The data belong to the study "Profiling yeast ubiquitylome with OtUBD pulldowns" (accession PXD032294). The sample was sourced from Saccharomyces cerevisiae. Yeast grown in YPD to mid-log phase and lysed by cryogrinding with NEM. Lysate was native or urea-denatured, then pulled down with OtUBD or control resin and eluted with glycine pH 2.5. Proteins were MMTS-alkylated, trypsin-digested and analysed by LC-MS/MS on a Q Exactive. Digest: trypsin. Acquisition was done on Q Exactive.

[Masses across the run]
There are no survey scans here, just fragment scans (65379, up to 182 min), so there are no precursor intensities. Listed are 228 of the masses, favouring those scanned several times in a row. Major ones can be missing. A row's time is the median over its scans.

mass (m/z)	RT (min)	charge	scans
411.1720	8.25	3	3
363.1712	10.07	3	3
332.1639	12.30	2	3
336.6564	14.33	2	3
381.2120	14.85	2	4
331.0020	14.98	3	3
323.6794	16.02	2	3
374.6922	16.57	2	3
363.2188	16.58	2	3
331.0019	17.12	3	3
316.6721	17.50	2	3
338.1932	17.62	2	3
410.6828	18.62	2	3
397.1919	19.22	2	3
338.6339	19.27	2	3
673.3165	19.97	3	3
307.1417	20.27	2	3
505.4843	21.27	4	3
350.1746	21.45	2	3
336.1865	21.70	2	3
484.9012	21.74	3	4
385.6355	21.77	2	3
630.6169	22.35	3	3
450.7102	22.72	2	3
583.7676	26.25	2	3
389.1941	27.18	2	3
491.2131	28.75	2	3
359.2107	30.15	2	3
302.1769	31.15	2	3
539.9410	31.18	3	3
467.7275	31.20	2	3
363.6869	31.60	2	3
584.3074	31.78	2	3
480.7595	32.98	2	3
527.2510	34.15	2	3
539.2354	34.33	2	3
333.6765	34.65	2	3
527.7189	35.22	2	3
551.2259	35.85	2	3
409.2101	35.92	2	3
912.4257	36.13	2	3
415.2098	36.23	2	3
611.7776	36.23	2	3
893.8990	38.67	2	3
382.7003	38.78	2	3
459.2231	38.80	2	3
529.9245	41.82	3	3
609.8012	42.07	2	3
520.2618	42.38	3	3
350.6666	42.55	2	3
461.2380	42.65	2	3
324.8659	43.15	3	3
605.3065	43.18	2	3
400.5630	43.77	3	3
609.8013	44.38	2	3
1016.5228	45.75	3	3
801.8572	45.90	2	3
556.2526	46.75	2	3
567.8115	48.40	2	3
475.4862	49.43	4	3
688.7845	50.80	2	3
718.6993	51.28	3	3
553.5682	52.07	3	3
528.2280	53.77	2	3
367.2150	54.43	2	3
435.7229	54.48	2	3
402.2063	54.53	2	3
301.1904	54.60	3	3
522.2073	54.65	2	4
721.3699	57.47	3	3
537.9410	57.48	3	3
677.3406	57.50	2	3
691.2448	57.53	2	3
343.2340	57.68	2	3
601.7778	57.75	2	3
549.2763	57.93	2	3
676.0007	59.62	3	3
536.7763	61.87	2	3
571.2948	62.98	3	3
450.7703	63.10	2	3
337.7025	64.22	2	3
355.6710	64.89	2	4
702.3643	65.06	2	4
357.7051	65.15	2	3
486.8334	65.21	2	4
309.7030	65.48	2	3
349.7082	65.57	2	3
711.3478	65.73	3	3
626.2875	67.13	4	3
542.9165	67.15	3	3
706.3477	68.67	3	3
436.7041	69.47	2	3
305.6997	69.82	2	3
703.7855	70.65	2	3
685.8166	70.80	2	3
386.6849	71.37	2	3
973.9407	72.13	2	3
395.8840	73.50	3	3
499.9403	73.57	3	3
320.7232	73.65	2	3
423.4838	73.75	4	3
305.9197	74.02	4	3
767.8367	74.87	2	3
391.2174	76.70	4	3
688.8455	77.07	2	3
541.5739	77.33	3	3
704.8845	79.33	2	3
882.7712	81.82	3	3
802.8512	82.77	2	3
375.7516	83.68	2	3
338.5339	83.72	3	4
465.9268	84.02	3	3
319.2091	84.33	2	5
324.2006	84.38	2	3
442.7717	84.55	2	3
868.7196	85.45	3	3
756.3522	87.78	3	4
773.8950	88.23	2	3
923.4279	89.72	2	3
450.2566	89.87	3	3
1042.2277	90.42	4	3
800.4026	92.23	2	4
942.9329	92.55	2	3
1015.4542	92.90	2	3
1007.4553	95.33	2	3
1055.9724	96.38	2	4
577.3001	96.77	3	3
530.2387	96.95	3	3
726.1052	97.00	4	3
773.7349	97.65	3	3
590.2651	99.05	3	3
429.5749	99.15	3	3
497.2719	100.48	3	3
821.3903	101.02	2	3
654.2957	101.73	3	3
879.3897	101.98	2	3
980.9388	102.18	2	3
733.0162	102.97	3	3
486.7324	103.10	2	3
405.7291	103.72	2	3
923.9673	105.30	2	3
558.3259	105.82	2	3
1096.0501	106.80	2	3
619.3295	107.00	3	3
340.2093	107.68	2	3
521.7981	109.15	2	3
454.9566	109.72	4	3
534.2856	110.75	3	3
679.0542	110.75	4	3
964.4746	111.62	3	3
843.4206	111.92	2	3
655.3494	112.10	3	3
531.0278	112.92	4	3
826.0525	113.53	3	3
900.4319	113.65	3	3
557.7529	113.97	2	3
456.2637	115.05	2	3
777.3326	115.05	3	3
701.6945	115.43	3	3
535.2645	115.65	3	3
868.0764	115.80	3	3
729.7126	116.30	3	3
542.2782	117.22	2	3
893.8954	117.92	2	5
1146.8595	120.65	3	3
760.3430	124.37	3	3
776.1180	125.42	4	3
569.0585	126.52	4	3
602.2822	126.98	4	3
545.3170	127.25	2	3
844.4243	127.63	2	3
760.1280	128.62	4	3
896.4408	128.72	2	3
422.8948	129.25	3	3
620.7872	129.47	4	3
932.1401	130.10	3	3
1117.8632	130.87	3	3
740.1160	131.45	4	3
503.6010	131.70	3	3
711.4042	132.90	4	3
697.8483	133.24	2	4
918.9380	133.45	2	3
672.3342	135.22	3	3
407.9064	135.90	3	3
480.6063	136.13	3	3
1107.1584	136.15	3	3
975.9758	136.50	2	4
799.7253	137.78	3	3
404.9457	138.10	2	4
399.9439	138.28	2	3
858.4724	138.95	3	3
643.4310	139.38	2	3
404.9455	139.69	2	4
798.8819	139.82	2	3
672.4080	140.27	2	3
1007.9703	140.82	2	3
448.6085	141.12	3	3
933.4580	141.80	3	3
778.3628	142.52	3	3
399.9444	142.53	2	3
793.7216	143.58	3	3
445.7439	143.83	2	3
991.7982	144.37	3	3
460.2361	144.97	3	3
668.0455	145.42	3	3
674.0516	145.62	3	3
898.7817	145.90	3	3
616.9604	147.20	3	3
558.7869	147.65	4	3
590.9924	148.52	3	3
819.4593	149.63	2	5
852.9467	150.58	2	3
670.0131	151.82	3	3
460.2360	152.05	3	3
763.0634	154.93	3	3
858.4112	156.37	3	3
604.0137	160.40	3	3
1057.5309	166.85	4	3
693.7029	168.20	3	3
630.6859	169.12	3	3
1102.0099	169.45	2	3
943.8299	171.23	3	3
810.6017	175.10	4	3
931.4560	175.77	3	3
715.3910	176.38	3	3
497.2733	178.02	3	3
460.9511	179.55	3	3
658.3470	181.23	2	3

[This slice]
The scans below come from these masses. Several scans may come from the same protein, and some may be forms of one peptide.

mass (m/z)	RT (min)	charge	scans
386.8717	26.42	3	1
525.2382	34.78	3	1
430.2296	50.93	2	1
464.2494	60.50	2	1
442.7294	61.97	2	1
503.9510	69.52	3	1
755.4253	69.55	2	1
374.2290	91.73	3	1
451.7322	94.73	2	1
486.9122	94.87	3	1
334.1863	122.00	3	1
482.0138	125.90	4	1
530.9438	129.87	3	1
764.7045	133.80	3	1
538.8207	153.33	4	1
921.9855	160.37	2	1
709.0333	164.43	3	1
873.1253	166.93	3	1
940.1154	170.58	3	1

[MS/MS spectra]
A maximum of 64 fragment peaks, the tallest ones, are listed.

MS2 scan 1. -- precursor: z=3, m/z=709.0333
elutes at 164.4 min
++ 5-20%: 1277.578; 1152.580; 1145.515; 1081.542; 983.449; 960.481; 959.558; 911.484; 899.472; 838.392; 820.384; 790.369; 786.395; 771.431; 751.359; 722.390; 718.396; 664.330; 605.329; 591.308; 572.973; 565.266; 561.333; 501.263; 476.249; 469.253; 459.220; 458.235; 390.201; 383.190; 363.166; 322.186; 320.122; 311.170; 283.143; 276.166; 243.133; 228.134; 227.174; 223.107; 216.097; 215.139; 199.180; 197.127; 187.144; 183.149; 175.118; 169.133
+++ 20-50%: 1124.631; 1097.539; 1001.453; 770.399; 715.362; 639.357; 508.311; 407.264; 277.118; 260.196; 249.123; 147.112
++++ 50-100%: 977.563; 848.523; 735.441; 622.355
Top hit: VKDSAYSSYFELLNTFLK (firm, 99%)
Explained peaks:
y1: 147.112
int. LL-28: 199.180
int. EL-28: 215.139
int. NT: 216.097
int. LL: 227.174
int. LN: 228.134
int. EL: 243.133
int. TF: 249.123
y2: 260.196
int. FE: 277.118
int. NTF: 363.166
int. FEL: 390.201
y3: 407.264
int. LNTF: 476.249
b5: 501.263
y4: 508.311
y5-17: 605.329
y5: 622.355
b6: 664.330
y6: 735.441
b7: 751.359
b8-18: 820.384
b8: 838.392
y7: 848.523
y8-18: 959.558
y8: 977.563
b9-18: 983.449
b9: 1001.453
y9: 1124.631

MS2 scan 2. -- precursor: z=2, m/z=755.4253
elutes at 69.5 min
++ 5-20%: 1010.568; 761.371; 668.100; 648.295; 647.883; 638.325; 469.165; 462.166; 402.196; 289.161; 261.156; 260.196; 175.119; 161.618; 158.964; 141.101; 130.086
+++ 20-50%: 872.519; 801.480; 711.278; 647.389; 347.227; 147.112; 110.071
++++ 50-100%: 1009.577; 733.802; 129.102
Top hit: TDKGVHAGGNLISLK (firm, 99%)
Explained peaks:
H immonium: 110.071
y1-18: 129.102
y1-17: 130.086
y1: 147.112
y2: 260.196
y3: 347.227
b4: 402.196
b6: 638.325
y13^2: 647.389
y8: 801.480
y9: 872.519
y10: 1009.577

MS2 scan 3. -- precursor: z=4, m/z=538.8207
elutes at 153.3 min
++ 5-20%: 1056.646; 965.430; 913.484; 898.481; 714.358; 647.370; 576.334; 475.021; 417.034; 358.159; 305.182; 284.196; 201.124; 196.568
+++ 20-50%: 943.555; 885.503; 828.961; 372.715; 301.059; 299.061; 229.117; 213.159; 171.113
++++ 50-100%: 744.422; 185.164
Top hit: GIIVLDEIDKLAKPAASIGTK (firm, 99%)
Explained peaks:
b2: 171.113
int. IV-28: 185.164
y4-17^2: 201.124
int. IV: 213.159
int. LD: 229.117
b3: 284.196
y3: 305.182
int. LDE: 358.159
y8^2: 372.715
y6: 576.334
y7: 647.370
y8: 744.422
y16^2: 828.961
y17^2: 885.503
y10: 943.555
y11: 1056.646

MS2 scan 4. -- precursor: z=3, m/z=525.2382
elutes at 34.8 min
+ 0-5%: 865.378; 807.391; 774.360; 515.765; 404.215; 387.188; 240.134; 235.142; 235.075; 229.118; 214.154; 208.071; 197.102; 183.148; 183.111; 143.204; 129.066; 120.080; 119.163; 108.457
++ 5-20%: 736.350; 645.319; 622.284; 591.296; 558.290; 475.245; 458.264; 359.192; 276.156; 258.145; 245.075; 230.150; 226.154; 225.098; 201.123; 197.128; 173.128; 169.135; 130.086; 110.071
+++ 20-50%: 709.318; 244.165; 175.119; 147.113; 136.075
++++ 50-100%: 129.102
Top hit: TKEVYDESM[Oxidation]AQEK (firm, 99%)
Explained peaks:
y1-18: 129.102
y1-17: 130.086
Y immonium: 136.075
y1: 147.113
b2: 230.150
y2-18: 258.145
y2: 276.156
b3: 359.192
y3-17: 387.188
y3: 404.215
b4: 458.264
y4: 475.245
y5-64: 558.290
y5: 622.284
y6-64: 645.319
y6: 709.318
b6: 736.350
y7-64: 774.360

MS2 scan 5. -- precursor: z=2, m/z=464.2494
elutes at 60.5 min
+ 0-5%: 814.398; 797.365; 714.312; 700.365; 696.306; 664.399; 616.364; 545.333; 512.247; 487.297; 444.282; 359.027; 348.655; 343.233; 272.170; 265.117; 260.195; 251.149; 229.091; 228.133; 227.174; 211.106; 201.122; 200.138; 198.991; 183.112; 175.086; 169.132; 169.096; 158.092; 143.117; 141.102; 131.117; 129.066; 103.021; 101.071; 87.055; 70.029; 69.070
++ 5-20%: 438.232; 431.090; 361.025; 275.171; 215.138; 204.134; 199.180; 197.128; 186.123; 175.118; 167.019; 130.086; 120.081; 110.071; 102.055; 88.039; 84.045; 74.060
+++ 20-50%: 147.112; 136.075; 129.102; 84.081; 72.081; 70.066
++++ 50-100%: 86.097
Top hit: LNNYYIK (good, 90%)
Explained peaks:
K-17 immonium: 84.081
L/I immonium: 86.097
N immonium: 87.055
y1-18: 129.102
y1-17: 130.086
Y immonium: 136.075
y1: 147.112
a2: 200.138
b2-17: 211.106
b2: 228.133
y2: 260.195
y5: 700.365
y6: 814.398

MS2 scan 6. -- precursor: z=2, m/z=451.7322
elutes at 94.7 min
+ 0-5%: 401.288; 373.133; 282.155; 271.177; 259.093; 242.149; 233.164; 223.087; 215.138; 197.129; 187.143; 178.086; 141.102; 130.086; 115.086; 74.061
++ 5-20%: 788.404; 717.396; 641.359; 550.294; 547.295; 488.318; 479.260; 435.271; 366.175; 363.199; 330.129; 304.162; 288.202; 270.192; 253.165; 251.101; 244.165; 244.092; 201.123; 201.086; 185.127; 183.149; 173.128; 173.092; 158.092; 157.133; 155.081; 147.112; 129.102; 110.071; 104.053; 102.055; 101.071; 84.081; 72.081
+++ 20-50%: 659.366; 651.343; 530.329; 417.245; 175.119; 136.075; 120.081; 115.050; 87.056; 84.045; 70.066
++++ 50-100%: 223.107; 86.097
Top hit: [Carbamyl]-AEEILER (good, 85%)
Explained peaks:
E-18 immonium: 84.045
L/I immonium: 86.097
a1: 87.056
E immonium: 102.055
b1: 115.050
y1-17: 158.092
y1: 175.119
b2: 244.092
y2: 304.162
b3: 373.133
y3: 417.245
y4: 530.329
y5-18: 641.359
y5: 659.366
y6: 788.404

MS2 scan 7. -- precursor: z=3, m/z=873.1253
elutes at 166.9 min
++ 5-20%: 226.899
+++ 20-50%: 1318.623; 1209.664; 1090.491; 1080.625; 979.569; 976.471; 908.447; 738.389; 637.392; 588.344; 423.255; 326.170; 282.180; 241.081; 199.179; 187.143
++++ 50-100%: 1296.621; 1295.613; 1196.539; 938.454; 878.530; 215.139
Top hit: KLYDFAAEEEVLETTIQTIYLK (good, 90%)
Explained peaks:
int. TI-28: 187.143
int. TI: 215.139
y3: 423.255
y5: 637.392
b6: 738.389
y7: 878.530
b8: 938.454
y8: 979.569
y9: 1080.625
b10: 1196.539
y10: 1209.664
b11: 1295.613
b11 isotope: 1296.621

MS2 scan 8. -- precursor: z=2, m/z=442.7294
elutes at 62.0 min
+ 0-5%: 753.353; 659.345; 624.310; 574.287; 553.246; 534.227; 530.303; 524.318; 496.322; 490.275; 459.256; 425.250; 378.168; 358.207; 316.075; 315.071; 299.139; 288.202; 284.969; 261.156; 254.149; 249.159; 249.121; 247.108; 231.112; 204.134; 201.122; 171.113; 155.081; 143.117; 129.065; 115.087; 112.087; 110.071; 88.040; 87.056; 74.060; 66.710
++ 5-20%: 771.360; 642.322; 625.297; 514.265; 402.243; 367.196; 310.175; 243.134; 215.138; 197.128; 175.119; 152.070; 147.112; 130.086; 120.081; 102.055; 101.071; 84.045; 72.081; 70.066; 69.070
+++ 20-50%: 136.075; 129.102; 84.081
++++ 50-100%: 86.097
Top hit: LEQFGYK (firm, 99%)
Explained peaks:
E-18 immonium: 84.045
K-17 immonium: 84.081
L/I immonium: 86.097
Q immonium: 101.071
E immonium: 102.055
F immonium: 120.081
y1-18: 129.102
y1-17: 130.086
Y immonium: 136.075
y1: 147.112
a2: 215.138
b2: 243.134
y4-17^2: 249.121
y2: 310.175
y3: 367.196
y4: 514.265
y5-17: 625.297
y5: 642.322
y6-18: 753.353
y6: 771.360

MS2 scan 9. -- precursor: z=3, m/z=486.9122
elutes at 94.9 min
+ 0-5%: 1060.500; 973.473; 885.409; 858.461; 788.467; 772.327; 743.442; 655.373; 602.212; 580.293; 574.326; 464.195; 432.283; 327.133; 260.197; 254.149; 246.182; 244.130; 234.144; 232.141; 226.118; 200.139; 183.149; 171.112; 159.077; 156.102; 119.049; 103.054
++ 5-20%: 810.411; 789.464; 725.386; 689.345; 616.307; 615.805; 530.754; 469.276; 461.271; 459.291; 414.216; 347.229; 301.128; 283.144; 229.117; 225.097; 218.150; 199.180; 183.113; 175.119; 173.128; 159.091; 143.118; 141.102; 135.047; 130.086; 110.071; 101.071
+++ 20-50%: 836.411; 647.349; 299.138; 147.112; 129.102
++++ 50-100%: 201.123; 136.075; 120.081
Top hit: DLAVSHFDDLQAK (firm, 99%)
Explained peaks:
Q immonium: 101.071
H immonium: 110.071
F immonium: 120.081
y1-18: 129.102
y1-17: 130.086
int. AV-28: 143.118
y1: 147.112
int. AV: 171.112
y2-18: 200.139
a2: 201.123
y2: 218.150
int. SH: 225.097
b2: 229.117
y4: 459.291
y9^2: 530.754
y10^2: 580.293
y11^2: 615.805
y11^2 isotope: 616.307
y6: 689.345
y7: 836.411
b8: 885.409
y8: 973.473
y9: 1060.500

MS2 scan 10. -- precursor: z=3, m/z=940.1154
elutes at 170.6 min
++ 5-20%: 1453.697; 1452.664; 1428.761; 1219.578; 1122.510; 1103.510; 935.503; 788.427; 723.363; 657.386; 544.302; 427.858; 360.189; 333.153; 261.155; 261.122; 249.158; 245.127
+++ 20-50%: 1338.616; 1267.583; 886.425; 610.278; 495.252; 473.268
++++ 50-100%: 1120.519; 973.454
Top hit: IYKEEVDENVFNAFFSYIDSFNK (firm, 99%)
Explained peaks:
a2: 249.158
y2: 261.155
int. FNA: 333.153
y4: 495.252
y5: 610.278
y6: 723.363
y7: 886.425
y8: 973.454
y9-17: 1103.510
b9: 1120.519
b10: 1219.578
y10: 1267.583
y11: 1338.616
y12: 1452.664

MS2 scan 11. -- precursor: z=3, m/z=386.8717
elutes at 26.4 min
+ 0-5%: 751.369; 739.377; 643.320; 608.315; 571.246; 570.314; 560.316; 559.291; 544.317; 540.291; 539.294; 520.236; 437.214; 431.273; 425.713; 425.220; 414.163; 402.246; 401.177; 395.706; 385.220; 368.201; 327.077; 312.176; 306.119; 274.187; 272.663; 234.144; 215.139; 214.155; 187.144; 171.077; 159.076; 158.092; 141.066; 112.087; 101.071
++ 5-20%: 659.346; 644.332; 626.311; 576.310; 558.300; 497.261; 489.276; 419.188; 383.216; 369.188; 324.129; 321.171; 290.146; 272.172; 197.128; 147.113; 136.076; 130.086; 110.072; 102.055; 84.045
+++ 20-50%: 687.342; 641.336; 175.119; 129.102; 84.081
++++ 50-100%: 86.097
Top hit: YKQLENAHR (firm, 99%)
Explained peaks:
E-18 immonium: 84.045
K-17 immonium: 84.081
L/I immonium: 86.097
Q immonium: 101.071
E immonium: 102.055
H immonium: 110.072
R-17 immonium: 112.087
Y immonium: 136.076
y1-17: 158.092
y1: 175.119
y2: 312.176
y3: 383.216
y7-18^2: 425.220
y7-17^2: 425.713
y8-18^2: 489.276
y4: 497.261
y5: 626.311
b5-18: 644.332
y6: 739.377

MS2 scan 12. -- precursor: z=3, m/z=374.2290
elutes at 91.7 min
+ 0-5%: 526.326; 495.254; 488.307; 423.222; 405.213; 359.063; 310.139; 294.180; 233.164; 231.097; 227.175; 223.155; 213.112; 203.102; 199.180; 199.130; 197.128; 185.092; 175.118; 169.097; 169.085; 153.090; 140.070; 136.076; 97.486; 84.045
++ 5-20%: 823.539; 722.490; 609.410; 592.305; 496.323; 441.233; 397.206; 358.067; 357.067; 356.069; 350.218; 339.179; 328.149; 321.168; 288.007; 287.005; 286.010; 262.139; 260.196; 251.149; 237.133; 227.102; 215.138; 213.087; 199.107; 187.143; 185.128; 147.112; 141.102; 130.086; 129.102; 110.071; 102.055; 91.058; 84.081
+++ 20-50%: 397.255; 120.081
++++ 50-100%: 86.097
Top hit: APETLLVHLK (firm, 99%)
Explained peaks:
E-18 immonium: 84.045
K-17 immonium: 84.081
L/I immonium: 86.097
E immonium: 102.055
H immonium: 110.071
y1-18: 129.102
y1-17: 130.086
a2: 141.102
y1: 147.112
b2: 169.097
y3^2: 199.130
y2: 260.196
int. PET-18: 310.139
int. PET: 328.149
int. LVH: 350.218
y3: 397.255
int. PETL: 441.233
y4: 496.323
y5: 609.410
y6: 722.490
y7: 823.539

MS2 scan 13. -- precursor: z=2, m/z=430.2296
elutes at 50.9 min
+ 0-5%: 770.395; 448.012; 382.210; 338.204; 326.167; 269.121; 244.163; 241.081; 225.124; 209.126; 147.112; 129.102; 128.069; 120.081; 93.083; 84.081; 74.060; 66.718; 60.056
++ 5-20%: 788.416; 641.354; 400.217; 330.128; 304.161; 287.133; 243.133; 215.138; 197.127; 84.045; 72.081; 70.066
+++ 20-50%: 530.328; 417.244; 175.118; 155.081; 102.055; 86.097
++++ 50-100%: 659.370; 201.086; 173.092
Relative to scan 6, this peptide measures about 43.01 Da lighter. Shared peaks include scan 6's y1, y2, y3, y4, y5 and y6. Shifted by that mass: that scan's b2 to 201.086, b3 to 330.128.
Top hit: AEEILER (firm, 99%)
Explained peaks:
E-18 immonium: 84.045
L/I immonium: 86.097
E immonium: 102.055
a2: 173.092
y1: 175.118
b2: 201.086
int. EI-28: 215.138
int. EI-18: 225.124
int. EI: 243.133
y2-17: 287.133
y2: 304.161
b3: 330.128
y3-17: 400.217
y3: 417.244
y4: 530.328
y5-18: 641.354
y5: 659.370
y6-18: 770.395
y6: 788.416

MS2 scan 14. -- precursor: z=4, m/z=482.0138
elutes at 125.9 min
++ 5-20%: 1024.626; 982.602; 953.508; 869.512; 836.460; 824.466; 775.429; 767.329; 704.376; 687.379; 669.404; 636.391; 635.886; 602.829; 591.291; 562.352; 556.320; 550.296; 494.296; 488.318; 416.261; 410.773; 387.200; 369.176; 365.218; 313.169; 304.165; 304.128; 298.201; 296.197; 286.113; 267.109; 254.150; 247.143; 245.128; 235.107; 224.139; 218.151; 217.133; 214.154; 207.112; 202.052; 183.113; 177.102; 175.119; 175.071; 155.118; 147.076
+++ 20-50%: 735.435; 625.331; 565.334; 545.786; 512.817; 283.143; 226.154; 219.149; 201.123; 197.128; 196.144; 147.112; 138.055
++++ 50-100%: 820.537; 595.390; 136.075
Top hit: QIYFGLIHEAKPYFAK (firm, 99%)
Explained peaks:
Y immonium: 136.075
y1: 147.112
y3^2: 183.113
y2-17: 201.123
a2: 214.154
y2: 218.151
b2-18: 224.139
y5^2: 313.169
y3: 365.218
b3-18: 387.200
y9^2: 545.786
b5-18: 591.291
y5: 625.331
y12^2: 687.379
b6-18: 704.376
y7: 824.466
y8: 953.508

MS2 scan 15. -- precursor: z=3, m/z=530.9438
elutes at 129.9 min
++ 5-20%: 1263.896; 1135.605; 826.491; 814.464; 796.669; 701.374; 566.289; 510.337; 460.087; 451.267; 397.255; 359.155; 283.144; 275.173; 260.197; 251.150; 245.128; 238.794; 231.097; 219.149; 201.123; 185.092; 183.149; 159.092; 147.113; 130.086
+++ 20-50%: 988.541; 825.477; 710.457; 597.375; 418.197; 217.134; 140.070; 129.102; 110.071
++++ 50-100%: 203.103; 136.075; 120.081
Top hit: TEQPFYDLSLHLK (firm, 99%)
Explained peaks:
H immonium: 110.071
F immonium: 120.081
y1-18: 129.102
y1-17: 130.086
Y immonium: 136.075
y1: 147.113
int. LS: 201.123
a2: 203.103
int. PF-28: 217.134
b2: 231.097
int. PF: 245.128
int. LH: 251.150
y2: 260.197
b3: 359.155
y3: 397.255
int. LSLH: 451.267
y4: 510.337
y5: 597.375
y6: 710.457
y7: 825.477
y8: 988.541
y9: 1135.605

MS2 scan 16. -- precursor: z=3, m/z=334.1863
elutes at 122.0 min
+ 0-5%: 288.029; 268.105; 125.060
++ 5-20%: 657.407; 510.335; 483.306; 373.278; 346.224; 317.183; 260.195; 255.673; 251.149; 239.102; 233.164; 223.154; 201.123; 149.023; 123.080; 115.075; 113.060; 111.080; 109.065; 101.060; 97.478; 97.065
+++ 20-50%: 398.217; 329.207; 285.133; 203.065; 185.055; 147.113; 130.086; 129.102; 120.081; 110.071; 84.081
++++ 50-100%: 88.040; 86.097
Top hit: DDLFHILK (firm, 99%)
Explained peaks:
K-17 immonium: 84.081
L/I immonium: 86.097
a1: 88.040
H immonium: 110.071
F immonium: 120.081
y1-18: 129.102
y1-17: 130.086
y1: 147.113
a2: 203.065
int. HI-28: 223.154
int. HI: 251.149
y4^2: 255.673
y2: 260.195
int. FH: 285.133
y5^2: 329.207
y3: 373.278
int. LFH: 398.217
y4: 510.335
y5: 657.407

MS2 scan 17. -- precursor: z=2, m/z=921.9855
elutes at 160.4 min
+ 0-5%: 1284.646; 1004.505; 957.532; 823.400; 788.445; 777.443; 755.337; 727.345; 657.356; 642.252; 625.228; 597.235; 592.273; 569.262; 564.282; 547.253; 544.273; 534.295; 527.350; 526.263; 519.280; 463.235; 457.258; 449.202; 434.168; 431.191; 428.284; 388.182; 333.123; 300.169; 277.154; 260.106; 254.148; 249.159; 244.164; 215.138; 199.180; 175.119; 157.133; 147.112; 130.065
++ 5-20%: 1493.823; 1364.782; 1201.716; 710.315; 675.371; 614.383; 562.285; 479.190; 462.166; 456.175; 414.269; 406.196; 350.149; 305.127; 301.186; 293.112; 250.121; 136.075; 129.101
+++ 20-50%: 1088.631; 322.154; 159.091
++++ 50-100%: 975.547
Top hit: WYEYLLPTYSLIGPK (firm, 99%)
Explained peaks:
y1-18: 129.101
Y immonium: 136.075
y1: 147.112
W immonium: 159.091
y2: 244.164
int. YL-28: 249.159
int. YL: 277.154
int. YE: 293.112
y3: 301.186
a2: 322.154
b2: 350.149
int. EYL: 406.196
y4: 414.269
int. PTYS: 449.202
int. YEY: 456.175
b3: 479.190
int. EYLL: 519.280
y5: 527.350
int. PTYSL: 562.285
int. YEYL: 569.262
y6: 614.383
b4: 642.252
int. PTYSLI: 675.371
a5: 727.345
b5: 755.337
y7: 777.443
y9-18: 957.532
y9: 975.547
y10: 1088.631
y11: 1201.716
y12: 1364.782
y13: 1493.823

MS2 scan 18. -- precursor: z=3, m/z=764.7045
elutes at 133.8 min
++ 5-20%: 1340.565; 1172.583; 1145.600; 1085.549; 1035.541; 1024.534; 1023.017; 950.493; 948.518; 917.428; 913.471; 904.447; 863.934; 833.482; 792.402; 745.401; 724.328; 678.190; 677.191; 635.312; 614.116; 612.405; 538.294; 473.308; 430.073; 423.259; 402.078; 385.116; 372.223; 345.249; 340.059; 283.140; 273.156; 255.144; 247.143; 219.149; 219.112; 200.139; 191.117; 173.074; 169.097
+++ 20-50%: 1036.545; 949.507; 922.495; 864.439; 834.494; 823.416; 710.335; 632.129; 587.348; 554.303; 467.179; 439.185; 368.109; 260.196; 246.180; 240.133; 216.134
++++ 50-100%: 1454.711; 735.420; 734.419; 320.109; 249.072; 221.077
Top hit: VC[Methylthio]AFVGSKPGQSYVLGDDYLK (firm, 99%)
Explained peaks:
int. AF-28: 191.117
int. SK: 216.134
int. AF: 219.112
int. FV-28: 219.149
a2: 221.077
int. FV: 247.143
b2: 249.072
int. GSK-18: 255.144
y2: 260.196
int. GSK: 273.156
int. PGQ: 283.140
b3: 320.109
int. C[Methylthio]AF: 368.109
int. VGSK: 372.223
y3: 423.259
a4: 439.185
b4: 467.179
y6: 710.335
y7: 823.416
y16^2: 863.934
y16^2 isotope: 864.439
y17^2: 913.471
b9-18: 917.428
y8: 922.495
y9: 1085.549
y10: 1172.583
y13: 1454.711

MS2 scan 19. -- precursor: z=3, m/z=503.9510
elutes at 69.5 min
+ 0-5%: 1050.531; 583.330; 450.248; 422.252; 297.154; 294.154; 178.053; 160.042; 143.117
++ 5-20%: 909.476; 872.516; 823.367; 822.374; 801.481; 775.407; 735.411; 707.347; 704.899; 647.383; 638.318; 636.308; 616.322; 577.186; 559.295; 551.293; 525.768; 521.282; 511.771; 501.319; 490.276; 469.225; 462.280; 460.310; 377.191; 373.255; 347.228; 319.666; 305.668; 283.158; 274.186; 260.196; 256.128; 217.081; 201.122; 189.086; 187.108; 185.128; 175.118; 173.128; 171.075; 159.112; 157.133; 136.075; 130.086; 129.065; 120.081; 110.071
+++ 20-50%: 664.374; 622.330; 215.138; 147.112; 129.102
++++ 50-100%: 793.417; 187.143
Same neutral mass as scan 2, in a different charge state and at about the same time. Shared peaks include that scan's b6, y1, y2, y3, y8, y9 and y13^2.
Top hit: TDKGVHAGGNLISLK (firm, 99%)
Explained peaks:
H immonium: 110.071
y1-18: 129.102
y1-17: 130.086
y1: 147.112
a2: 189.086
b2: 217.081
y2: 260.196
int. GVH: 294.154
b6^2: 319.666
y3: 347.228
int. KGVH: 422.252
y4: 460.310
b10^2: 469.225
b11^2: 525.768
y12^2: 583.330
b6: 638.318
y13^2: 647.383
y14^2: 704.899
y8: 801.481
y9: 872.516
b11: 1050.531

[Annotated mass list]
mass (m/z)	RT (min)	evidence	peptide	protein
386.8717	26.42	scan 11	YKQLENAHR	PUS1
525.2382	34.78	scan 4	TKEVYDESM[Oxidation]AQEK	SNQ2
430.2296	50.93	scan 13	AEEILER	RPL11A (or a close relative)
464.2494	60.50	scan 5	LNNYYIK	TRM3
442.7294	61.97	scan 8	LEQFGYK	PUS1
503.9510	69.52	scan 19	TDKGVHAGGNLISLK	PUS1
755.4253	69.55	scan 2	TDKGVHAGGNLISLK	PUS1
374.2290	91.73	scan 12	APETLLVHLK	UBP10
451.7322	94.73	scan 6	[Carbamyl]-AEEILER	RPL11A (or a close relative)
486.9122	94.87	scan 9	DLAVSHFDDLQAK	TRM3
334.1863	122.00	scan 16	DDLFHILK	MCX1
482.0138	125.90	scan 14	QIYFGLIHEAKPYFAK	SNQ2
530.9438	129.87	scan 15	TEQPFYDLSLHLK	UBP10
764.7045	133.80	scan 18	VC[Methylthio]AFVGSKPGQSYVLGDDYLK	SNQ2
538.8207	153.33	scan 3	GIIVLDEIDKLAKPAASIGTK	MCX1
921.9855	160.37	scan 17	WYEYLLPTYSLIGPK	PUS1
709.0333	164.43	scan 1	VKDSAYSSYFELLNTFLK	TRM3
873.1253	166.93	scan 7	KLYDFAAEEEVLETTIQTIYLK	TRM3
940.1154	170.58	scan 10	IYKEEVDENVFNAFFSYIDSFNK	PUS1

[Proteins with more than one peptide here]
- Scans 1, 5, 7 and 9: 4 peptides of tRNA (guanosine(18)-2'-O)-methyltransferase (TRM3, Q07527). These scans cover residues 500-521, 562-574, 726-743 and 941-947 of its 1436 residues.
- Scans 2, 8, 10, 11, 17 and 19: 5 peptides of tRNA pseudouridine synthase 1 (PUS1, Q12211). These scans cover residues 133-147, 189-203, 276-284, 414-420 and 443-465 of its 544 residues.
- Scans 3 and 16: 2 peptides of ATP-dependent clpX-like chaperone, mitochondrial (MCX1, P38323). These scans cover residues 200-220 and 375-382 of its 520 residues.
- Scans 4, 14 and 18: 3 peptides of Protein SNQ2 (SNQ2, P32568). These scans cover residues 388-403, 474-486 and 737-757 of its 1501 residues.
- Scans 12 and 15: 2 peptides of Ubiquitin carboxyl-terminal hydrolase 10 (UBP10, P53874). These scans cover residues 509-521 and 628-637 of its 792 residues.